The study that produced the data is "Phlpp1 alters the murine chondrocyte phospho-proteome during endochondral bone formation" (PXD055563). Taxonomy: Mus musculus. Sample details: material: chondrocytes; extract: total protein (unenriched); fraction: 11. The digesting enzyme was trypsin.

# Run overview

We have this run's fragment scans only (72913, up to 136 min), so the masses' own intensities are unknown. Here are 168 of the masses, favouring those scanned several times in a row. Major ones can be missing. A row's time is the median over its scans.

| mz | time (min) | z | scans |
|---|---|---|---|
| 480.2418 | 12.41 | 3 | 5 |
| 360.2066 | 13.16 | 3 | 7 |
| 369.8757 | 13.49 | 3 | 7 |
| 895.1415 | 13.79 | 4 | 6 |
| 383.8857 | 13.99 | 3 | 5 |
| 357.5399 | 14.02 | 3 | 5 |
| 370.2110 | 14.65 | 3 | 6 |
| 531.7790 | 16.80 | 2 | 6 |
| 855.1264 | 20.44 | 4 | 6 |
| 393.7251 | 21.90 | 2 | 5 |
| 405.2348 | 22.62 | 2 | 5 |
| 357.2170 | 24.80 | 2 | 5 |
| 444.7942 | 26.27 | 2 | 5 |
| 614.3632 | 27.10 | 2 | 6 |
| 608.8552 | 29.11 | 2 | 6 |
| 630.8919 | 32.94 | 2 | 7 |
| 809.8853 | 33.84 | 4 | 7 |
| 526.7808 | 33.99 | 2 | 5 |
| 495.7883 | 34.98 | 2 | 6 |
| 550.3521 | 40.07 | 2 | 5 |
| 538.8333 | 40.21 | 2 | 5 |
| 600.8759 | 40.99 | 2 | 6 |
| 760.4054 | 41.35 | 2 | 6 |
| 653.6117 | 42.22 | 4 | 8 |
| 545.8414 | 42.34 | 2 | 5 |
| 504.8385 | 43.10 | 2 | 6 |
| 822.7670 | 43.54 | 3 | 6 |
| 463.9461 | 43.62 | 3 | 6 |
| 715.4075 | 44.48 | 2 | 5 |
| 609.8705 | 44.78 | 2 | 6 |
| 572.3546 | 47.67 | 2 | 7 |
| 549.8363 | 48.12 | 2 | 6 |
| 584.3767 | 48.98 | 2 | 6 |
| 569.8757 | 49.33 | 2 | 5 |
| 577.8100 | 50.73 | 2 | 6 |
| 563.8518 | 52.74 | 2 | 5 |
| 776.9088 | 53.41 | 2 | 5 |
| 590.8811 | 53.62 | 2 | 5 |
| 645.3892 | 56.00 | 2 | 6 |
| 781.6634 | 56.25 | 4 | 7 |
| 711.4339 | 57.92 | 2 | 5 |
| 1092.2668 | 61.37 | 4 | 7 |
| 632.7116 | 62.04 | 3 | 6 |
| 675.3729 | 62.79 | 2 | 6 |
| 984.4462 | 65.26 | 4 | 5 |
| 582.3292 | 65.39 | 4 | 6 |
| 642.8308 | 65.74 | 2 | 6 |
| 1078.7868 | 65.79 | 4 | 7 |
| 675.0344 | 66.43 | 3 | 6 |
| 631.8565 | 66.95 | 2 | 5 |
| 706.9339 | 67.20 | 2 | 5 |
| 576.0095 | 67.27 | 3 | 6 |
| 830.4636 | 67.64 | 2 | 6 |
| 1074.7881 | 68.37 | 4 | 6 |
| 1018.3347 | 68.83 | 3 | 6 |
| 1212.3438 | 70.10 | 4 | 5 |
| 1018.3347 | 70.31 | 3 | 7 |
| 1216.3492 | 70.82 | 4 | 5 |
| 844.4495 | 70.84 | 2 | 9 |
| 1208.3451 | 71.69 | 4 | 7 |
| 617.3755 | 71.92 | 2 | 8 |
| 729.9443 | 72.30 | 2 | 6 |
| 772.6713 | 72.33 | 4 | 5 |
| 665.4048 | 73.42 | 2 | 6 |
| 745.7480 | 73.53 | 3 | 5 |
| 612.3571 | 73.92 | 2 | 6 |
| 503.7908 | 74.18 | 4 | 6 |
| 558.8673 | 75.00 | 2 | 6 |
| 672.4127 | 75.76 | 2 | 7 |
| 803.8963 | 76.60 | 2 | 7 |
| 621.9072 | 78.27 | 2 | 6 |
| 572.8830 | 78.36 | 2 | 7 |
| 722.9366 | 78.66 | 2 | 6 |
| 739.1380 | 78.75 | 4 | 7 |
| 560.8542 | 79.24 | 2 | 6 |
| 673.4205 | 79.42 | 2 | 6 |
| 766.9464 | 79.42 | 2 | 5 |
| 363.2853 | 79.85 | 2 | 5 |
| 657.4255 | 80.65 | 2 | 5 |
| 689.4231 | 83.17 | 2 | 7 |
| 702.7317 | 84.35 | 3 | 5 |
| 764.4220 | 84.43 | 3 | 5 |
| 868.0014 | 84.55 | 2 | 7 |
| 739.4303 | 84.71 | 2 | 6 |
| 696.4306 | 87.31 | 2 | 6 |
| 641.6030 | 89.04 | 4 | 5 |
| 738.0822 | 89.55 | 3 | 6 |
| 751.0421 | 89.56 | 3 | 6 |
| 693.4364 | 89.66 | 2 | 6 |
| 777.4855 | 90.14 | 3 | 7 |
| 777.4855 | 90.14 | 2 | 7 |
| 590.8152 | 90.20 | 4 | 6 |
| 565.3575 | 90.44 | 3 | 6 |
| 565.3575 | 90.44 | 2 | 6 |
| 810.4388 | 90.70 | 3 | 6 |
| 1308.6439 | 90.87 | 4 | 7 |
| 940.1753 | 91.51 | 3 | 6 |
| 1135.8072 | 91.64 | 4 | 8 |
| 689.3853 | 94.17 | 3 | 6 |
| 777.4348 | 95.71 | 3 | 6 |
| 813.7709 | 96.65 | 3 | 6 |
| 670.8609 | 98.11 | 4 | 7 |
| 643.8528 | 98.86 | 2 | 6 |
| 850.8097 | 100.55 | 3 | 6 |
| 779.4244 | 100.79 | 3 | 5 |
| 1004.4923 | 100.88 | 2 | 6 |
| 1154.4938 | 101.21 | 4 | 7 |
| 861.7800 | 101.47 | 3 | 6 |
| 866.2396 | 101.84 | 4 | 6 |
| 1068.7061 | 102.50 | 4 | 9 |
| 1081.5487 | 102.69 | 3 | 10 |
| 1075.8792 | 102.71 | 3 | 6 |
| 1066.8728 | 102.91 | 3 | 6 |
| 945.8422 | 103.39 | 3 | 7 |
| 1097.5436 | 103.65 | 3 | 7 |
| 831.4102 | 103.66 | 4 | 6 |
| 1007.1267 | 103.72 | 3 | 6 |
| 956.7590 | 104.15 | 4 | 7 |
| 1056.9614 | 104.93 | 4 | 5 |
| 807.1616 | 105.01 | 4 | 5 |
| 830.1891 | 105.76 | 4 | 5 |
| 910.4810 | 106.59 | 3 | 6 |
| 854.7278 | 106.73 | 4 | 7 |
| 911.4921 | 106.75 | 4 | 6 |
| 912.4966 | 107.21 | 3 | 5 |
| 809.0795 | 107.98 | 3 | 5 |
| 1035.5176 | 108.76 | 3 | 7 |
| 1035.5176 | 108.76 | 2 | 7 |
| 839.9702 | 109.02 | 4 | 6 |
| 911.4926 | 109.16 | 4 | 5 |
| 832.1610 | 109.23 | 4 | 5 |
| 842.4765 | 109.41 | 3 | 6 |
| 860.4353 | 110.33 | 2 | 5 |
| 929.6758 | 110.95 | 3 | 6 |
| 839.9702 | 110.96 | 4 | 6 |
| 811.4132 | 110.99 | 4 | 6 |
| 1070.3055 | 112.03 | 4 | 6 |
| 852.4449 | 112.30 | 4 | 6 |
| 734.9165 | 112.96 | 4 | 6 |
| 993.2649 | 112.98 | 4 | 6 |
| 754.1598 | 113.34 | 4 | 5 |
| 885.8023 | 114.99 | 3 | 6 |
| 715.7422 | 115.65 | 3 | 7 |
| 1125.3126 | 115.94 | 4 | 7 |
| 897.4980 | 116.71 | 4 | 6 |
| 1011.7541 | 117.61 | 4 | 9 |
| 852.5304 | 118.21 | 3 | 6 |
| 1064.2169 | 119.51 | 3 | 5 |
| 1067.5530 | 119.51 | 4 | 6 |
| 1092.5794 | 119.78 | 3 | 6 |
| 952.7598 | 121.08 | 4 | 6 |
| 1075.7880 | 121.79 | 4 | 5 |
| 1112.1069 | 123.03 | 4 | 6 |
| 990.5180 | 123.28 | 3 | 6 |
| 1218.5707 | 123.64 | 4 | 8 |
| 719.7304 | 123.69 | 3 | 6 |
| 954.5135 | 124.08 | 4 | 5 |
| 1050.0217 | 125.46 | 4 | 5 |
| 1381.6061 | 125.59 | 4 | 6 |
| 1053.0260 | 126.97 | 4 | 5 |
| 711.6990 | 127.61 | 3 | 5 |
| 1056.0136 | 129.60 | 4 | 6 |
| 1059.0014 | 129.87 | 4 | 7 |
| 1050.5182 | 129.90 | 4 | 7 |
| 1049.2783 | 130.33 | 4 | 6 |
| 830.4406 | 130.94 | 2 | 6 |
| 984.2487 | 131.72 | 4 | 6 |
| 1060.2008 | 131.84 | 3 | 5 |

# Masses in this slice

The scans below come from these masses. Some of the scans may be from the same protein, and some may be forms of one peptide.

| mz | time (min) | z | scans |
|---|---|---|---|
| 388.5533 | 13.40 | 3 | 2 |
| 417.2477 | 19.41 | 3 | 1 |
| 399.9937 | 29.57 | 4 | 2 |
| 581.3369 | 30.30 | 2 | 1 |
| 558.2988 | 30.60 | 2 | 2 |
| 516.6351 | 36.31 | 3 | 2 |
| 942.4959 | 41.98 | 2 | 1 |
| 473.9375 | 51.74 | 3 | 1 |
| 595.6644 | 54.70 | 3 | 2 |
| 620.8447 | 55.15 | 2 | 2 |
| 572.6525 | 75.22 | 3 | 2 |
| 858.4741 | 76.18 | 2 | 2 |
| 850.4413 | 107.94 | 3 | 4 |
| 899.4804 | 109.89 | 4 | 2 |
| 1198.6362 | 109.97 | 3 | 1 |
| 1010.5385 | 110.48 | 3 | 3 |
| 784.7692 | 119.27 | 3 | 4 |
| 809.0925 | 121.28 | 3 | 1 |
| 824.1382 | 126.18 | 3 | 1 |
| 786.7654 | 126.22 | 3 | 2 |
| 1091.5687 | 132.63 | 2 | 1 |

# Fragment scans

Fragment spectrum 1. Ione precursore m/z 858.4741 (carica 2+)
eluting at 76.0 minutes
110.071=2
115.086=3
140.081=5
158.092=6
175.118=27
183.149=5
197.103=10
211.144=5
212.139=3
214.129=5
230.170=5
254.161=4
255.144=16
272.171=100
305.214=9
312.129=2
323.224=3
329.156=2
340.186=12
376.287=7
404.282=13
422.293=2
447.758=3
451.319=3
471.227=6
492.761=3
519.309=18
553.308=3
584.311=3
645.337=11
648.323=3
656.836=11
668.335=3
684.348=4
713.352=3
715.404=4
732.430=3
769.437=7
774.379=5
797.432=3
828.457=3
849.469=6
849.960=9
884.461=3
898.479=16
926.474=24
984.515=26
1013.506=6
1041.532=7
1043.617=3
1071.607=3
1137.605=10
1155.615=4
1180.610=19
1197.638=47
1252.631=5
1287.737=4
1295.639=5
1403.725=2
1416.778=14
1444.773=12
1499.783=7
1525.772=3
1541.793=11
Fragment ions: 158.09 y1-NH3, 175.12 y1, 183.15 int. PL-CO, 211.14 int. PL, 214.13 int. GR, 254.16 y2-H2O, 255.14 y2-NH3, 272.17 y2, 305.21 tag ion, 329.16 int. N[Deamidated]GR, 340.19 int. PLE, 376.29 a1, 404.28 b1, 471.23 int. PLEM, 492.76 y8++, 519.31 b2, 584.31 int. PLEMI, 645.34 y5, 648.32 y11-NH3++, 656.84 y11++, 713.35 int. PLEMIE, 715.40 b4-NH3, 732.43 b4, 774.38 y6, 849.47 p-H2O++, 849.96 p-NH3++, 984.52 y8, 1043.62 a7, 1071.61 b7, 1180.61 y10-NH3, 1197.64 y10, 1295.64 y11-NH3, 1416.78 a10, 1444.77 b10
Peptide call: [TMTpro]-VN[Deamidated]GRPLEMIEPR
Assignment confidence: confident
Next best: none

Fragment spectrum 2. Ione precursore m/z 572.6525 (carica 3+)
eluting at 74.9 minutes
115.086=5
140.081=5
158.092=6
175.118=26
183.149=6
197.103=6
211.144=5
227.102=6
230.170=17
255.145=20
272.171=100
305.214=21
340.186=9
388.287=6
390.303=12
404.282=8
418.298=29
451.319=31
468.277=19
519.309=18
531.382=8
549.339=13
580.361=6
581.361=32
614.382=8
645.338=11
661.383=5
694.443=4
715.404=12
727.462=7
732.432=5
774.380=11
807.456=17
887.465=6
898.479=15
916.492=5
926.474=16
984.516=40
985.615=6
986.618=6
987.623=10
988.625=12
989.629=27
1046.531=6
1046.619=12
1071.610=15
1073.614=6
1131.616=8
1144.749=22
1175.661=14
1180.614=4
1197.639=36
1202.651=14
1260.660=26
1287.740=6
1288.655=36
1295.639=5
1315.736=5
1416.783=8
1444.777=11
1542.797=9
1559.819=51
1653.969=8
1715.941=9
Same neutral mass as scan 1, at another charge. The peaks in common include that scan's b7, b10, y1, y2, y5, y6, y8 and y10.
Fragment ions: 158.09 y1-NH3, 175.12 y1, 255.15 y2-NH3, 272.17 y2, 305.21 tag ion, 340.19 int. PLE, 404.28 b1, 519.31 b2, 645.34 y5, 715.40 b4-NH3, 732.43 b4, 774.38 y6, 887.47 y7, 984.52 y8, 1071.61 b7, 1180.61 y10-NH3, 1197.64 y10, 1202.65 b8, 1287.74 a9, 1295.64 y11-NH3, 1315.74 b9, 1416.78 a10, 1444.78 b10, 1715.94 p
Peptide call: [TMTpro]-VN[Deamidated]GRPLEMIEPR
Assignment confidence: confident
Next best: none

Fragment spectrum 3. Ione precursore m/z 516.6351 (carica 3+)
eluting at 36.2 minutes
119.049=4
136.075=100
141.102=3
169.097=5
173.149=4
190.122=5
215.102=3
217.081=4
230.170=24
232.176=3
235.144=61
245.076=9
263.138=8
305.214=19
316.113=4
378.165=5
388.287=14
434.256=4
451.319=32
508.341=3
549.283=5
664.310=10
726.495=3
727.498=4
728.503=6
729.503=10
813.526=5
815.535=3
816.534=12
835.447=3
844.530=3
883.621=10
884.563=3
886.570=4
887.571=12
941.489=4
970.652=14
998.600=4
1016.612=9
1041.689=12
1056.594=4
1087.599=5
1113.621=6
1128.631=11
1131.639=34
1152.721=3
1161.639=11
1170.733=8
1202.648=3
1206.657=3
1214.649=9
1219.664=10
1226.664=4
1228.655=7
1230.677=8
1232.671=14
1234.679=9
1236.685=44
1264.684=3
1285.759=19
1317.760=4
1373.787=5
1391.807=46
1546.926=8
Fragment ions: 136.08 immonium Y, 235.14 a2, 263.14 b2, 305.21 tag ion, 316.11 int. DEA, 378.17 b3, 451.32 y1, 883.62 y2, 970.65 y3, 1041.69 y4, 1152.72 y5-H2O, 1170.73 y5, 1285.76 y6
Peptide call: YVDEASK[TMTpro]K[TMTpro]
Assignment confidence: confident
Next best: none

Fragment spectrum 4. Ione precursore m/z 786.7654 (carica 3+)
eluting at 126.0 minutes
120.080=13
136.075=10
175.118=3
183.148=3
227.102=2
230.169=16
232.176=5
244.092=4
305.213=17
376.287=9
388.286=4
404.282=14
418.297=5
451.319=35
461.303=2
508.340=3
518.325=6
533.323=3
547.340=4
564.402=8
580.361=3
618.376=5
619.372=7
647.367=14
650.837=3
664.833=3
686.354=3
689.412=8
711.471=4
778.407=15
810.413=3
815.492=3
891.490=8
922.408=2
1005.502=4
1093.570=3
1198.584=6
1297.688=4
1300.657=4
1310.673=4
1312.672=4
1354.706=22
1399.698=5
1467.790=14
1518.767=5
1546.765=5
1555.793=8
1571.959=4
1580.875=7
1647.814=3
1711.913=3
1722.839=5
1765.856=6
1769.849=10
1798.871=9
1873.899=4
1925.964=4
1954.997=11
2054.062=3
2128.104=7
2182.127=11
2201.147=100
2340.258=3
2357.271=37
Fragment ions: none
Peptide call: not identified

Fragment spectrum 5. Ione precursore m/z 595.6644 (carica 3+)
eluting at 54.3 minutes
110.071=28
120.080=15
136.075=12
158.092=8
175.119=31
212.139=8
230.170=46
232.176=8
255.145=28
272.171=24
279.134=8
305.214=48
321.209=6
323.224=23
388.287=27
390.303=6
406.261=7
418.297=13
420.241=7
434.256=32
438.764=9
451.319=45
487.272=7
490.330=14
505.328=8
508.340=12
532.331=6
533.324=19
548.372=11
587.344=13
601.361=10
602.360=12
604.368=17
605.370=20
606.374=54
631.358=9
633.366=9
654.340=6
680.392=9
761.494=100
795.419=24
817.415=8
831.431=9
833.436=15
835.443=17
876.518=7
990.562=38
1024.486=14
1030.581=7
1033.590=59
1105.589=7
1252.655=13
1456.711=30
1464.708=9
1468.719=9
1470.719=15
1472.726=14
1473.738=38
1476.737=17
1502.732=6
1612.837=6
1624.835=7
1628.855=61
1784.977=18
Fragment ions: 120.08 immonium F, 158.09 y1-NH3, 175.12 y1, 255.15 y2-NH3, 272.17 y2, 305.21 tag ion, 406.26 a1, 434.26 b1, 438.76 y5++, 487.27 y6-NH3++, 505.33 a2, 533.32 b2, 680.39 b3, 761.49 y4, 795.42 b4, 876.52 y5, 990.56 y6, 1024.49 b6, 1105.59 y7, 1252.66 y8, 1784.98 p
Peptide call: [TMTpro]-EVFDNDGK[TMTpro]PR
Assignment confidence: confident
Next best: none

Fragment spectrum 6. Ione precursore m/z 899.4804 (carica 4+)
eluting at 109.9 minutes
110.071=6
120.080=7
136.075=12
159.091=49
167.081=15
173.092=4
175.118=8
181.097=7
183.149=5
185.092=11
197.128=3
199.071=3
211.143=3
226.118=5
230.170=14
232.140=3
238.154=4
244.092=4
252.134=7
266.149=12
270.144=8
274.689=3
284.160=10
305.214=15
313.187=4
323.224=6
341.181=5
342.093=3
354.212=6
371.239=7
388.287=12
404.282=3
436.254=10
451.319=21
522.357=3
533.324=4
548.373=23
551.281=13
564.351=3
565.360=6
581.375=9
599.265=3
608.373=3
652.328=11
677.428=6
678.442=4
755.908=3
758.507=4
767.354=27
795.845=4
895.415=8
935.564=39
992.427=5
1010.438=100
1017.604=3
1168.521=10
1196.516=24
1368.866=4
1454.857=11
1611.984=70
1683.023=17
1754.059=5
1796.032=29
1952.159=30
Fragment ions: 120.08 immonium F, 136.08 immonium Y, 159.09 immonium W, 167.08 int. PS-H2O, 173.09 int. TA, 175.12 y1, 183.15 int. PL-CO, 185.09 int. PS, 197.13 int. VP, 211.14 int. PL, 244.09 int. DQ, 252.13 int. PTA-H2O, 266.15 int. PSV-H2O, 270.14 int. PTA, 284.16 int. PSV, 305.21 tag ion, 341.18 int. PTAA, 354.21 y3-NH3, 371.24 y3, 436.25 b1, 551.28 b2, 564.35 y5-NH3, 581.38 y5, 652.33 b3, 677.43 int. PFK[TMTpro], 767.35 b4, 895.42 b5, 935.56 y9, 992.43 b6-H2O, 1010.44 b6, 1168.52 a7, 1196.52 b7, 1611.98 y12, 1683.02 y13, 1754.06 y14, 1952.16 y16
Peptide call: [TMTpro]-MDTDQDWPSVYPTAAPFK[TMTpro]PSAVPLPVR selected as M+1
Assignment confidence: confident
Next best: none

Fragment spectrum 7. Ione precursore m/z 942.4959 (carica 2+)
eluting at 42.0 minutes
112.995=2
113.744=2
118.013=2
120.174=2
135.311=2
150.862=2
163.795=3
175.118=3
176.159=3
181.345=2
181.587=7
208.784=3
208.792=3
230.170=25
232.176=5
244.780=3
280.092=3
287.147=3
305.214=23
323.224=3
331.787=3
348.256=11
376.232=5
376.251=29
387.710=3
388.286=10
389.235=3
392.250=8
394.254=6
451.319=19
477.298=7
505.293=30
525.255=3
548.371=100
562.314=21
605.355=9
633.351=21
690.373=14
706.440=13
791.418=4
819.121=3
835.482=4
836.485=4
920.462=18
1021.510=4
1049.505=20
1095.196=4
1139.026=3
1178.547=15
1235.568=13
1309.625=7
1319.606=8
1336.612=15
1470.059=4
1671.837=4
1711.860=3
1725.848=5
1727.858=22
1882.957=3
Fragment ions: 305.21 tag ion, 348.26 a1, 376.25 b1, 451.32 y1, 477.30 a2, 505.29 b2, 548.37 y2, 562.31 b3, 605.36 a4, 633.35 b4, 690.37 b5, 706.44 y4, 791.42 b6, 835.48 y5, 836.49 y5 M+1, 920.46 b7, 1021.51 a8, 1049.51 b8, 1178.55 b9, 1235.57 b10, 1336.61 b11
Peptide call: [TMTpro]-AEGAGTEEEGTPK[TMTpro]
Assignment confidence: confident
Next best: none

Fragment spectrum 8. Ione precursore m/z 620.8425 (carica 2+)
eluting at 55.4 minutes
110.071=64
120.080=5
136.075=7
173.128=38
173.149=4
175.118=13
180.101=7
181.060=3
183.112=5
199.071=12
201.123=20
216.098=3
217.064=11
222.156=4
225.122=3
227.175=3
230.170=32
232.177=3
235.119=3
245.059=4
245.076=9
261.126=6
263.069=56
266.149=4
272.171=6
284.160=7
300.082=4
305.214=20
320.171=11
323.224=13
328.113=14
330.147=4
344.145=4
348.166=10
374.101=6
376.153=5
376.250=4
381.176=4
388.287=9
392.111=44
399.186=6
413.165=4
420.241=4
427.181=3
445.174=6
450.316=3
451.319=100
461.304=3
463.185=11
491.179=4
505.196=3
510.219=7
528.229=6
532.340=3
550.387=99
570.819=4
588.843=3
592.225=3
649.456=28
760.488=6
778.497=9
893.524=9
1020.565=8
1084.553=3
Fragment ions: 173.13 a2, 183.11 b2-H2O, 201.12 b2, 245.08 int. DE, 261.13 int. LM[Oxidation], 263.07 int. M[Oxidation]D, 284.16 b3-CH4SO, 305.21 tag ion, 330.15 b3-H2O, 344.15 int. DEV, 374.10 int. M[Oxidation]DE-H2O, 376.15 int. LM[Oxidation]D, 392.11 int. M[Oxidation]DE, 399.19 b4-CH4SO, 445.17 b4-H2O, 451.32 y1, 463.19 b4, 491.18 int. M[Oxidation]DEV, 505.20 int. LM[Oxidation]DE, 528.23 b5-CH4SO, 550.39 y2, 588.84 p-CH4SO++, 592.23 b5, 649.46 y3, 760.49 y4-H2O, 778.50 y4, 893.52 y5
Peptide call: SLM[Oxidation]DEVVK[TMTpro]
Assignment confidence: confident
Next best: none

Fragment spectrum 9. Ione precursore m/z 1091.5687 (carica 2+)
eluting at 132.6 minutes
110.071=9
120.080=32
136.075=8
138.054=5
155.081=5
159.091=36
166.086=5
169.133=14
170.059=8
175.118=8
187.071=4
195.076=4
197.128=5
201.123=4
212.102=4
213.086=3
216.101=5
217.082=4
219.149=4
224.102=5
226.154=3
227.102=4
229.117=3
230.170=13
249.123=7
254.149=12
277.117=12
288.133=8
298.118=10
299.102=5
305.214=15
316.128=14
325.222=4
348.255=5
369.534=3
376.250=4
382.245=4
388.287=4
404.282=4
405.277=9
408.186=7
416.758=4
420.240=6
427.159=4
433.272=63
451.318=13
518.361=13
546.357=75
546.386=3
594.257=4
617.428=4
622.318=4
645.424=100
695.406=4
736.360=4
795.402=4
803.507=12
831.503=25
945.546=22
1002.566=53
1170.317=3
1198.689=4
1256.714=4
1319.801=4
Fragment ions: 120.08 immonium F, 155.08 int. GP, 159.09 immonium W, 166.09 y1, 169.13 int. PV-CO, 197.13 int. PV, 249.12 int. FE-CO, 254.15 int. GPV, 277.12 int. FE, 288.13 int. EW-CO, 298.12 int. EW-H2O, 305.21 tag ion, 316.13 int. EW, 405.28 a1, 433.27 b1, 518.36 a2, 546.36 b2, 617.43 a3, 645.42 b3, 803.51 a4, 831.50 b4, 945.55 b5, 1002.57 b6, 1198.69 b8
Peptide call: [TMTpro]-QIVWNGPVGVFEWEAF
Assignment confidence: confident
Next best: none

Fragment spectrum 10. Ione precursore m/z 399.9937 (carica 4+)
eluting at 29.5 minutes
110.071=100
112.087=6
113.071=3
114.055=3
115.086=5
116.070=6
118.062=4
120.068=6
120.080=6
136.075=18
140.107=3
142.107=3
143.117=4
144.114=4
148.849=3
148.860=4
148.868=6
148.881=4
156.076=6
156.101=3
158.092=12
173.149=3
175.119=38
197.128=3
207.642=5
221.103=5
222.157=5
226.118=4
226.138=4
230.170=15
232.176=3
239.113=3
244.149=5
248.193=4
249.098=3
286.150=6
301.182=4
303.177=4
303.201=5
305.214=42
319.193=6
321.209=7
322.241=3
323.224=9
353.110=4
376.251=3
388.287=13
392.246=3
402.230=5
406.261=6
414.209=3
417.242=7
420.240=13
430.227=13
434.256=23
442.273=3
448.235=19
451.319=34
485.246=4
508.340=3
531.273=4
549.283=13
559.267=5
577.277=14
Fragment ions: none
Peptide call: not identified

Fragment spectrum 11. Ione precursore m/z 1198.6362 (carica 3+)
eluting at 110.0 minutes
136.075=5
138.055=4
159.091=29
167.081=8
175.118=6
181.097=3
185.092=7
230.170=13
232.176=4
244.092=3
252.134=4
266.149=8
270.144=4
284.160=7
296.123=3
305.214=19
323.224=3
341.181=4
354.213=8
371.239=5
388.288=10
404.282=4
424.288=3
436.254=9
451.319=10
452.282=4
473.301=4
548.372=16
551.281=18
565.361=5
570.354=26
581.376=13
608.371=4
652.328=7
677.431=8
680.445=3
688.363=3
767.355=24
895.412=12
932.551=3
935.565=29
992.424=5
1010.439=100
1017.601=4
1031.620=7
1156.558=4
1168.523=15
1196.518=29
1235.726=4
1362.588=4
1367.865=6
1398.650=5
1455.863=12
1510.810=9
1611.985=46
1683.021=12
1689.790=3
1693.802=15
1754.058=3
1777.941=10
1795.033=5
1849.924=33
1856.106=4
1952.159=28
Fragment ions: 136.08 immonium Y, 159.09 immonium W, 167.08 int. PS-H2O, 175.12 y1, 185.09 int. PS, 244.09 int. DQ, 252.13 int. PTA-H2O, 266.15 int. PSV-H2O, 270.14 int. PTA, 284.16 int. PSV, 305.21 tag ion, 341.18 int. PTAA, 354.21 y3-NH3, 371.24 y3, 436.25 b1, 551.28 b2, 581.38 y5, 652.33 b3, 677.43 int. PFK[TMTpro], 680.45 y6, 767.36 b4, 895.41 b5, 932.55 int. PFK[TMTpro]PSA, 935.57 y9, 992.42 b6-H2O, 1010.44 b6, 1168.52 a7, 1196.52 b7, 1362.59 b9-H2O, 1367.87 y10, 1611.99 y12, 1683.02 y13, 1754.06 y14, 1952.16 y16
Peptide call: [TMTpro]-MDTDQDWPSVYPTAAPFK[TMTpro]PSAVPLPVR
Assignment confidence: confident
Next best: none

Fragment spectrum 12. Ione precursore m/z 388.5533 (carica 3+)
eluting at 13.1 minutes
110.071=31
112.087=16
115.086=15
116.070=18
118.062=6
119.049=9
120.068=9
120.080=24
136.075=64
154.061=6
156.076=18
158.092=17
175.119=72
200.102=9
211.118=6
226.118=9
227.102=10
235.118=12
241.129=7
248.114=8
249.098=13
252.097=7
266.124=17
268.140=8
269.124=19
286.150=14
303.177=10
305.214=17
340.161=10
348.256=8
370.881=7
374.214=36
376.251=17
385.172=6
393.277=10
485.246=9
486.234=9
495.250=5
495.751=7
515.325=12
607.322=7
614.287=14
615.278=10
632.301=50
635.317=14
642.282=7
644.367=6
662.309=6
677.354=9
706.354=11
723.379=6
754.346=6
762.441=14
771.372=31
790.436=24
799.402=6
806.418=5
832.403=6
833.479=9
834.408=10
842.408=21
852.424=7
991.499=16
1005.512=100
Fragment ions: 112.09 immonium R-NH3, 158.09 y1-NH3, 175.12 y1, 286.15 y2-NH3, 303.18 y2, 305.21 tag ion, 348.26 a1, 374.21 y3, 376.25 b1, 485.25 y4-H2O, 486.23 y4-NH3, 515.33 b2-NH3, 614.29 y5-H2O, 615.28 y5-NH3, 632.30 y5, 644.37 b3-NH3, 762.44 a4, 771.37 y6-NH3, 790.44 b4
Peptide call: [TMTpro]-AREEAQR
Assignment confidence: confident
Next best: none

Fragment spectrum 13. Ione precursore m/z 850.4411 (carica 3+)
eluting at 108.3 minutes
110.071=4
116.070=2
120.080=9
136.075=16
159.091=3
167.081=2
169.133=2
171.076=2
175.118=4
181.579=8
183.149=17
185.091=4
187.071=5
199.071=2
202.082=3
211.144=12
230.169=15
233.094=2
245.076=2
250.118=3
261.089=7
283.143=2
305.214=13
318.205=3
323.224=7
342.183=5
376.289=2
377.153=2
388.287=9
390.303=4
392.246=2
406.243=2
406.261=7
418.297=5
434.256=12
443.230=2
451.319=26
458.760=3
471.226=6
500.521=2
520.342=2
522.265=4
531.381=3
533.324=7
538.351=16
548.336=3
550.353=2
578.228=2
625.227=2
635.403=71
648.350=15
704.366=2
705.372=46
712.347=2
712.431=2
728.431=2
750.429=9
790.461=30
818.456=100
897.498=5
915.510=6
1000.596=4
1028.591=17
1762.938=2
Fragment ions: 120.08 immonium F, 136.08 immonium Y, 167.08 int. PS-H2O, 183.15 int. LP-CO, 185.09 int. PS, 202.08 int. SN, 211.14 int. LP, 233.09 int. ME-CO, 261.09 int. ME, 305.21 tag ion, 318.21 y3++, 342.18 int. PIM, 406.26 a1, 434.26 b1, 451.32 y1, 471.23 int. PIME, 520.34 y2-H2O, 533.32 b2, 538.35 y2, 635.40 y3, 648.35 b3, 705.37 b4, 750.43 y4, 790.46 a5, 818.46 b5, 897.50 y5, 915.51 b6, 1000.60 a7, 1028.59 b7
Peptide call: [TMTpro]-EVN[Deamidated]GLPIMESNYFDPSK[TMTpro]
Assignment confidence: confident
Next best: none

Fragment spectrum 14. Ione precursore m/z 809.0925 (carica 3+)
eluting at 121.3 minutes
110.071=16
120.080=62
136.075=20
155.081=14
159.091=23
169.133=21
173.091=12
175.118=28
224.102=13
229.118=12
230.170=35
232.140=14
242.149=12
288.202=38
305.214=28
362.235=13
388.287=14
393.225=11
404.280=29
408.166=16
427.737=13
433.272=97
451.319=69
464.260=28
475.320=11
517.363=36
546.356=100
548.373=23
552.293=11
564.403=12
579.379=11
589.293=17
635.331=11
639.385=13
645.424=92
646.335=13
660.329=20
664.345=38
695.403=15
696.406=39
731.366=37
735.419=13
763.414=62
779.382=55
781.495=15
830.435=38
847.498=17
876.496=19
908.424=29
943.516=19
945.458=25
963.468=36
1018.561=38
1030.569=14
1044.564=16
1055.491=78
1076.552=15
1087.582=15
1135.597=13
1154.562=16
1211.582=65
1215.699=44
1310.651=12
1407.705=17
Compared with scan 9, this peptide measures about 243.13 Da heavier. The peaks in common include scan 9's b1, b2 and b3.
Fragment ions: 120.08 immonium F, 155.08 int. GP, 159.09 immonium W, 175.12 y1, 305.21 tag ion, 393.23 y3, 433.27 b1, 464.26 y4, 546.36 b2, 645.42 b3, 779.38 y6, 847.50 b4, 908.42 y7, 1018.56 b6, 1055.49 y8, 1154.56 y9, 1211.58 y10, 1310.65 y11, 1407.71 y12
Peptide call: [TMTpro]-QIVW[Oxidation]NGPVGVFEWEAFAR
Assignment confidence: fairly confident
Next best: none

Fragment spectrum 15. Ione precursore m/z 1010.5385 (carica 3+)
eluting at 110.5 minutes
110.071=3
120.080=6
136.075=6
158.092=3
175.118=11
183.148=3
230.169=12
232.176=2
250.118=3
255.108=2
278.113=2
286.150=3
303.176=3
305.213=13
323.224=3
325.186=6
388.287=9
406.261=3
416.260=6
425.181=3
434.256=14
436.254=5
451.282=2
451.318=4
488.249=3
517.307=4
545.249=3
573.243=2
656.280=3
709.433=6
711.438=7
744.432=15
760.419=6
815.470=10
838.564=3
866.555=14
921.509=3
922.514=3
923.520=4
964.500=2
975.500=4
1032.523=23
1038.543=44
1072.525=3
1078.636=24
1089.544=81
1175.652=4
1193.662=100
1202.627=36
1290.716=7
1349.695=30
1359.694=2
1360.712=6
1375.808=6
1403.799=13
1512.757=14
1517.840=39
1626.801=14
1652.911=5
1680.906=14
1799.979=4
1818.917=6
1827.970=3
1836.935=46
Fragment ions: 120.08 immonium F, 136.08 immonium Y, 158.09 y1-NH3, 175.12 y1, 250.12 int. NY-CO, 278.11 int. NY, 286.15 y3-NH3, 303.18 y3, 305.21 tag ion, 325.19 int. PLN, 406.26 a1, 416.26 y4, 425.18 int. NYF, 434.26 b1, 488.25 y10++, 517.31 y5, 744.43 y8, 815.47 y9, 838.56 a2, 866.56 b2, 975.50 y10, 1032.52 y11, 1072.53 y12-NH3, 1078.64 b4, 1089.54 y12, 1175.65 b5-H2O, 1193.66 b5, 1202.63 y13, 1290.72 b6, 1349.70 y14, 1375.81 a7, 1403.80 b7, 1512.76 y15, 1517.84 b8, 1626.80 y16, 1652.91 a9, 1680.91 b9, 1799.98 a10, 1818.92 y18-H2O, 1827.97 b10, 1836.94 y18
Peptide call: [TMTpro]-EK[TMTpro]PDDPLNYFIGGC[Carbamidomethyl]AGGLTLGAR
Assignment confidence: confident
Next best: none

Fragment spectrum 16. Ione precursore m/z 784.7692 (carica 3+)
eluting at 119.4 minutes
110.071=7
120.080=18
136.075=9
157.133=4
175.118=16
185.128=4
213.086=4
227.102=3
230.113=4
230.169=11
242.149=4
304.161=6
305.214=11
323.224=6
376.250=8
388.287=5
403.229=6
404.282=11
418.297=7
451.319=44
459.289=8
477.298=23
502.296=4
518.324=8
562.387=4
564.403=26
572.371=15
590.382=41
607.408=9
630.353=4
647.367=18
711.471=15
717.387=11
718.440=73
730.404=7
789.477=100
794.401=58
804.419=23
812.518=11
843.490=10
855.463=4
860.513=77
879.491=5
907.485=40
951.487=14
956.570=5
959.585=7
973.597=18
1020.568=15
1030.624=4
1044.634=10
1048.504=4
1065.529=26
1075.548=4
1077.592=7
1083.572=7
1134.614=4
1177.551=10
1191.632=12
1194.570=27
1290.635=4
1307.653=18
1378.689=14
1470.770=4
Fragment ions: 120.08 immonium F, 305.21 tag ion, 404.28 b1, 451.32 y1, 518.32 b2, 564.40 y2, 647.37 b3, 711.47 y3, 730.40 b4-CH4SO, 794.40 b4, 812.52 y4, 843.49 b5-CH4SO, 879.49 a5, 907.49 b5, 956.57 b6-CH4SO, 959.59 y5, 1020.57 b6, 1030.62 y6, 1077.59 b7, 1134.61 b8, 1191.63 b9
Peptide call: [TMTpro]-VNEM[Oxidation]IIGGGMAFTFLK[TMTpro]
Assignment confidence: confident
Next best: none

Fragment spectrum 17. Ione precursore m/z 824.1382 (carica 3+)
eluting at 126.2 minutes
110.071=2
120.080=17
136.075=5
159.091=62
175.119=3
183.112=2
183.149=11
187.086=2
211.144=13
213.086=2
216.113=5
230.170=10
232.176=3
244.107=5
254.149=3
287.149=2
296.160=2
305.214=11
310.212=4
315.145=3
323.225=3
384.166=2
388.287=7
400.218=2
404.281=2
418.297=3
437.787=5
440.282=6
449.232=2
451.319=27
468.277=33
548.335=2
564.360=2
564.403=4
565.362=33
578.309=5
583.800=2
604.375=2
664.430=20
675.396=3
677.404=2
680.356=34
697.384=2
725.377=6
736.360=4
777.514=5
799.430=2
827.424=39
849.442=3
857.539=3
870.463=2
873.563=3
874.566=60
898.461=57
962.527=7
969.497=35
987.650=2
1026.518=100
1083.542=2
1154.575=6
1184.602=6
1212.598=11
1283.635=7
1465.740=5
Fragment ions: 120.08 immonium F, 136.08 immonium Y, 159.09 immonium W, 183.15 int. IP-CO, 211.14 int. IP, 213.09 int. PD, 216.11 int. GW-CO, 244.11 int. GW, 305.21 tag ion, 310.21 int. PLV, 315.15 int. AGW, 437.79 y5++, 440.28 a1, 451.32 y1, 468.28 b1, 548.34 y2-NH3, 565.36 y2, 664.43 y3, 680.36 b3, 777.51 y4, 799.43 a4, 827.42 b4, 857.54 y5-NH3, 870.46 a5, 874.57 y5, 898.46 b5, 969.50 b6, 987.65 y6, 1026.52 b7, 1184.60 a8, 1212.60 b8, 1283.64 b9, 1465.74 b11-H2O
Peptide call: [TMTpro]-YPDFAAGWALSIPLVNK[TMTpro]
Assignment confidence: confident
Next best: none

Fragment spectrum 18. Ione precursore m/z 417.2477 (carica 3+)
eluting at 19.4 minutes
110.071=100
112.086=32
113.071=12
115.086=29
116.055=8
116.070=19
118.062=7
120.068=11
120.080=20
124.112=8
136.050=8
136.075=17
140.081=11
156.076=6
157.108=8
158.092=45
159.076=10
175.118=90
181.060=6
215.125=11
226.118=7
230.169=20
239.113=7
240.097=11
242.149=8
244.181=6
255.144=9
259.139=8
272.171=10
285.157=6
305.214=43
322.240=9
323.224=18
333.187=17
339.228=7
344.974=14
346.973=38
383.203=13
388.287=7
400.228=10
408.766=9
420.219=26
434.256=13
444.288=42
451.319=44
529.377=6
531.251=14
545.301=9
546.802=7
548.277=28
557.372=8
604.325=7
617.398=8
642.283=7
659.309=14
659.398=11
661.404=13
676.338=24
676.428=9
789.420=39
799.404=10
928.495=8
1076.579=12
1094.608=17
Fragment ions: 112.09 immonium R-NH3, 157.11 y1-H2O, 158.09 y1-NH3, 175.12 y1, 226.12 y6+++, 259.14 y2-NH3, 305.21 tag ion, 333.19 y3, 420.22 y4, 531.25 y5-NH3, 548.28 y5, 557.37 b2-NH3, 659.31 y6-NH3, 676.34 y6, 789.42 y7
Peptide call: [TMTpro]-RLQQSGTR
Assignment confidence: confident
Next best: none

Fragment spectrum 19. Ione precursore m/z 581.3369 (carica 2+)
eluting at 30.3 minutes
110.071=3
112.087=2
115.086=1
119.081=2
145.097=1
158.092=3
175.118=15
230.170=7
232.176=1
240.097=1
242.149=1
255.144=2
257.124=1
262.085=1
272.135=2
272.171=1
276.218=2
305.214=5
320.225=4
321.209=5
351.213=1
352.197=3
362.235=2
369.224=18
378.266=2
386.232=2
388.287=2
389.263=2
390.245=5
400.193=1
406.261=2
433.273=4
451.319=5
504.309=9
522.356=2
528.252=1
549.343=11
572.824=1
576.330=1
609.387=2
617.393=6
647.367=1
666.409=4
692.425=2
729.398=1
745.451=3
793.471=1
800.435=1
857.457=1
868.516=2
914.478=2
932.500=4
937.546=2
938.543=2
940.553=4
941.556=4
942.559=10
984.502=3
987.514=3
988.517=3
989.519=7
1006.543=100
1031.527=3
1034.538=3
Fragment ions: 112.09 immonium R-NH3, 158.09 y1-NH3, 175.12 y1, 272.14 y2-NH3, 305.21 tag ion, 362.24 b1, 400.19 y3-NH3, 433.27 b2, 504.31 b3, 528.25 y4-NH3, 572.82 p-NH3++, 617.39 b4, 729.40 y6, 745.45 b5, 800.44 y7
Peptide call: [TMTpro]-GAALQQNR
Assignment confidence: confident
Next best: none

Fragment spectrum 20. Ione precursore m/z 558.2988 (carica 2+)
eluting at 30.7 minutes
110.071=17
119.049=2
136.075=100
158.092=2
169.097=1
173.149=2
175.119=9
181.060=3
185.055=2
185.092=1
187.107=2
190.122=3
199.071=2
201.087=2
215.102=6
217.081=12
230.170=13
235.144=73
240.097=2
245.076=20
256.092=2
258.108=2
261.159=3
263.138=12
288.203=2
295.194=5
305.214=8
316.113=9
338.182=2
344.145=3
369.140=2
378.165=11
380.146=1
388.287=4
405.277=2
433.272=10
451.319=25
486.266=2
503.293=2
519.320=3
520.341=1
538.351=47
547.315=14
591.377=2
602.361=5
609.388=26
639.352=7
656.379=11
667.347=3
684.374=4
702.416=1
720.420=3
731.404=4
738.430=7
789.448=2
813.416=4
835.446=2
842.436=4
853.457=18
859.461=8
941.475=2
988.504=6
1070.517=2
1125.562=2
Compared with scan 3, this peptide measures about 432.30 Da lighter. Recurring here: scan 3's b2, b3 and y1. Shifted by that mass: scan 3's y3 to 538.35 (y2 here), y4 to 609.39 (y3 here), y5 to 738.43 (y4 here), y6 to 853.46 (y5 here).
Fragment ions: 136.08 immonium Y, 187.11 int. VD-CO, 201.09 int. EA, 215.10 int. VD, 217.08 int. DE-CO, 235.14 a2, 245.08 int. DE, 263.14 b2, 305.21 tag ion, 316.11 int. DEA, 344.15 int. VDE, 378.17 b3, 451.32 y1, 520.34 y2-H2O, 538.35 y2, 591.38 y3-H2O, 609.39 y3, 720.42 y4-H2O, 738.43 y4, 835.45 y5-H2O, 853.46 y5
Peptide call: YVDEASK[TMTpro]
Assignment confidence: confident
Next best: none

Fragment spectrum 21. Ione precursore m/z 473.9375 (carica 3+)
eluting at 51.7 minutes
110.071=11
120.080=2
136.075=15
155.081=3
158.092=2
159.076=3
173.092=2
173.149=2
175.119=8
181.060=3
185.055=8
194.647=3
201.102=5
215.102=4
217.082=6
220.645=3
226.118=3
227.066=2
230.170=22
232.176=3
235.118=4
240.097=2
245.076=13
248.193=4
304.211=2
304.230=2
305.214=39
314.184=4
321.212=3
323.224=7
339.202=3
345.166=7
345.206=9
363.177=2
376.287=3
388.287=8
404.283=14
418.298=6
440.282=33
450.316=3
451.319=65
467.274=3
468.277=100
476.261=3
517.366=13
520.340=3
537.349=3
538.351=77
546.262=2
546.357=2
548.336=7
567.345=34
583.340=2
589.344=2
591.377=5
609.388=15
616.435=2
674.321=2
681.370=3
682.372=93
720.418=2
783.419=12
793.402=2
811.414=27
Relative to scan 20, this peptide measures about 304.21 Da heavier. Shared peaks include that scan's y1, y2 and y3. Moved by the same mass: that scan's b2 to 567.35, b3 to 682.37.
Fragment ions: 136.08 immonium Y, 159.08 int. AS, 215.10 int. VD, 217.08 int. DE-CO, 227.07 int. DE-H2O, 245.08 int. DE, 305.21 tag ion, 440.28 a1, 451.32 y1, 468.28 b1, 520.34 y2-H2O, 538.35 y2, 567.35 b2, 591.38 y3-H2O, 609.39 y3, 682.37 b3, 720.42 y4-H2O, 783.42 a4, 793.40 b4-H2O, 811.41 b4
Peptide call: [TMTpro]-YVDEASK[TMTpro]
Assignment confidence: confident
Next best: none

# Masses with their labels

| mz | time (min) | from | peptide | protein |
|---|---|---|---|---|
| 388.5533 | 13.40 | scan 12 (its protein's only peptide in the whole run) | [TMTpro]-AREEAQR | Imp4 (rests on one peptide) |
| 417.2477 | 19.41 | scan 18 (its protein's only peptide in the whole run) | [TMTpro]-RLQQSGTR | Fyttd1 (rests on one peptide) |
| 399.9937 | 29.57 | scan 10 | no label | - |
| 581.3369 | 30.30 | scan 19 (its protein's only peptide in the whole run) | [TMTpro]-GAALQQNR | Znf346 (rests on one peptide) |
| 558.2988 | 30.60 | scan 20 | YVDEASK[TMTpro] | Rps16 |
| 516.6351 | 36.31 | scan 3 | YVDEASK[TMTpro]K[TMTpro] | Rps16 |
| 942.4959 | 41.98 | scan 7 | [TMTpro]-AEGAGTEEEGTPK[TMTpro] | Basp1 |
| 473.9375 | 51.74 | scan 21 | [TMTpro]-YVDEASK[TMTpro] | Rps16 |
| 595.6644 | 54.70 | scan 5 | [TMTpro]-EVFDNDGK[TMTpro]PR | Ppp3ca |
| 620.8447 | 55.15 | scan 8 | SLM[Oxidation]DEVVK[TMTpro] | Pgk1 |
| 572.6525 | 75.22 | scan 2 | [TMTpro]-VN[Deamidated]GRPLEMIEPR | Rps16 |
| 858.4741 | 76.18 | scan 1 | [TMTpro]-VN[Deamidated]GRPLEMIEPR | Rps16 |
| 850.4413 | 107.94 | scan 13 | [TMTpro]-EVN[Deamidated]GLPIMESNYFDPSK[TMTpro] | Ndufb11 |
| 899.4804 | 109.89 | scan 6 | [TMTpro]-MDTDQDWPSVYPTAAPFK[TMTpro]PSAVPLPVR selected as M+1 | Mrps35 |
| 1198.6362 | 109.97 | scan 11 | [TMTpro]-MDTDQDWPSVYPTAAPFK[TMTpro]PSAVPLPVR | Mrps35 |
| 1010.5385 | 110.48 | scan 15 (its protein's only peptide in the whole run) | [TMTpro]-EK[TMTpro]PDDPLNYFIGGC[Carbamidomethyl]AGGLTLGAR | Ndufa11 (rests on one peptide) |
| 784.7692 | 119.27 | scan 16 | [TMTpro]-VNEM[Oxidation]IIGGGMAFTFLK[TMTpro] | Pgk1 |
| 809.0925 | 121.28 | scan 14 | [TMTpro]-QIVW[Oxidation]NGPVGVFEWEAFAR | Pgk1 |
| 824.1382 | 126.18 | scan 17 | [TMTpro]-YPDFAAGWALSIPLVNK[TMTpro] | B3glct |
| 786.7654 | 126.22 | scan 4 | no label | - |
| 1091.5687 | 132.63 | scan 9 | [TMTpro]-QIVWNGPVGVFEWEAF | Pgk1 |

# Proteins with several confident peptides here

- Scans 1, 2, 3, 20 and 21: 3 peptides of Small ribosomal subunit protein uS9 (Rps16, P14131). These scans cover residues 34-45 and 99-106 of its 146 residues.
- Scans 8, 9, 14 and 16: 4 peptides of Phosphoglycerate kinase 1 (Pgk1, P09411). These scans cover residues 231-246, 333-350 and 354-361 of its 417 residues.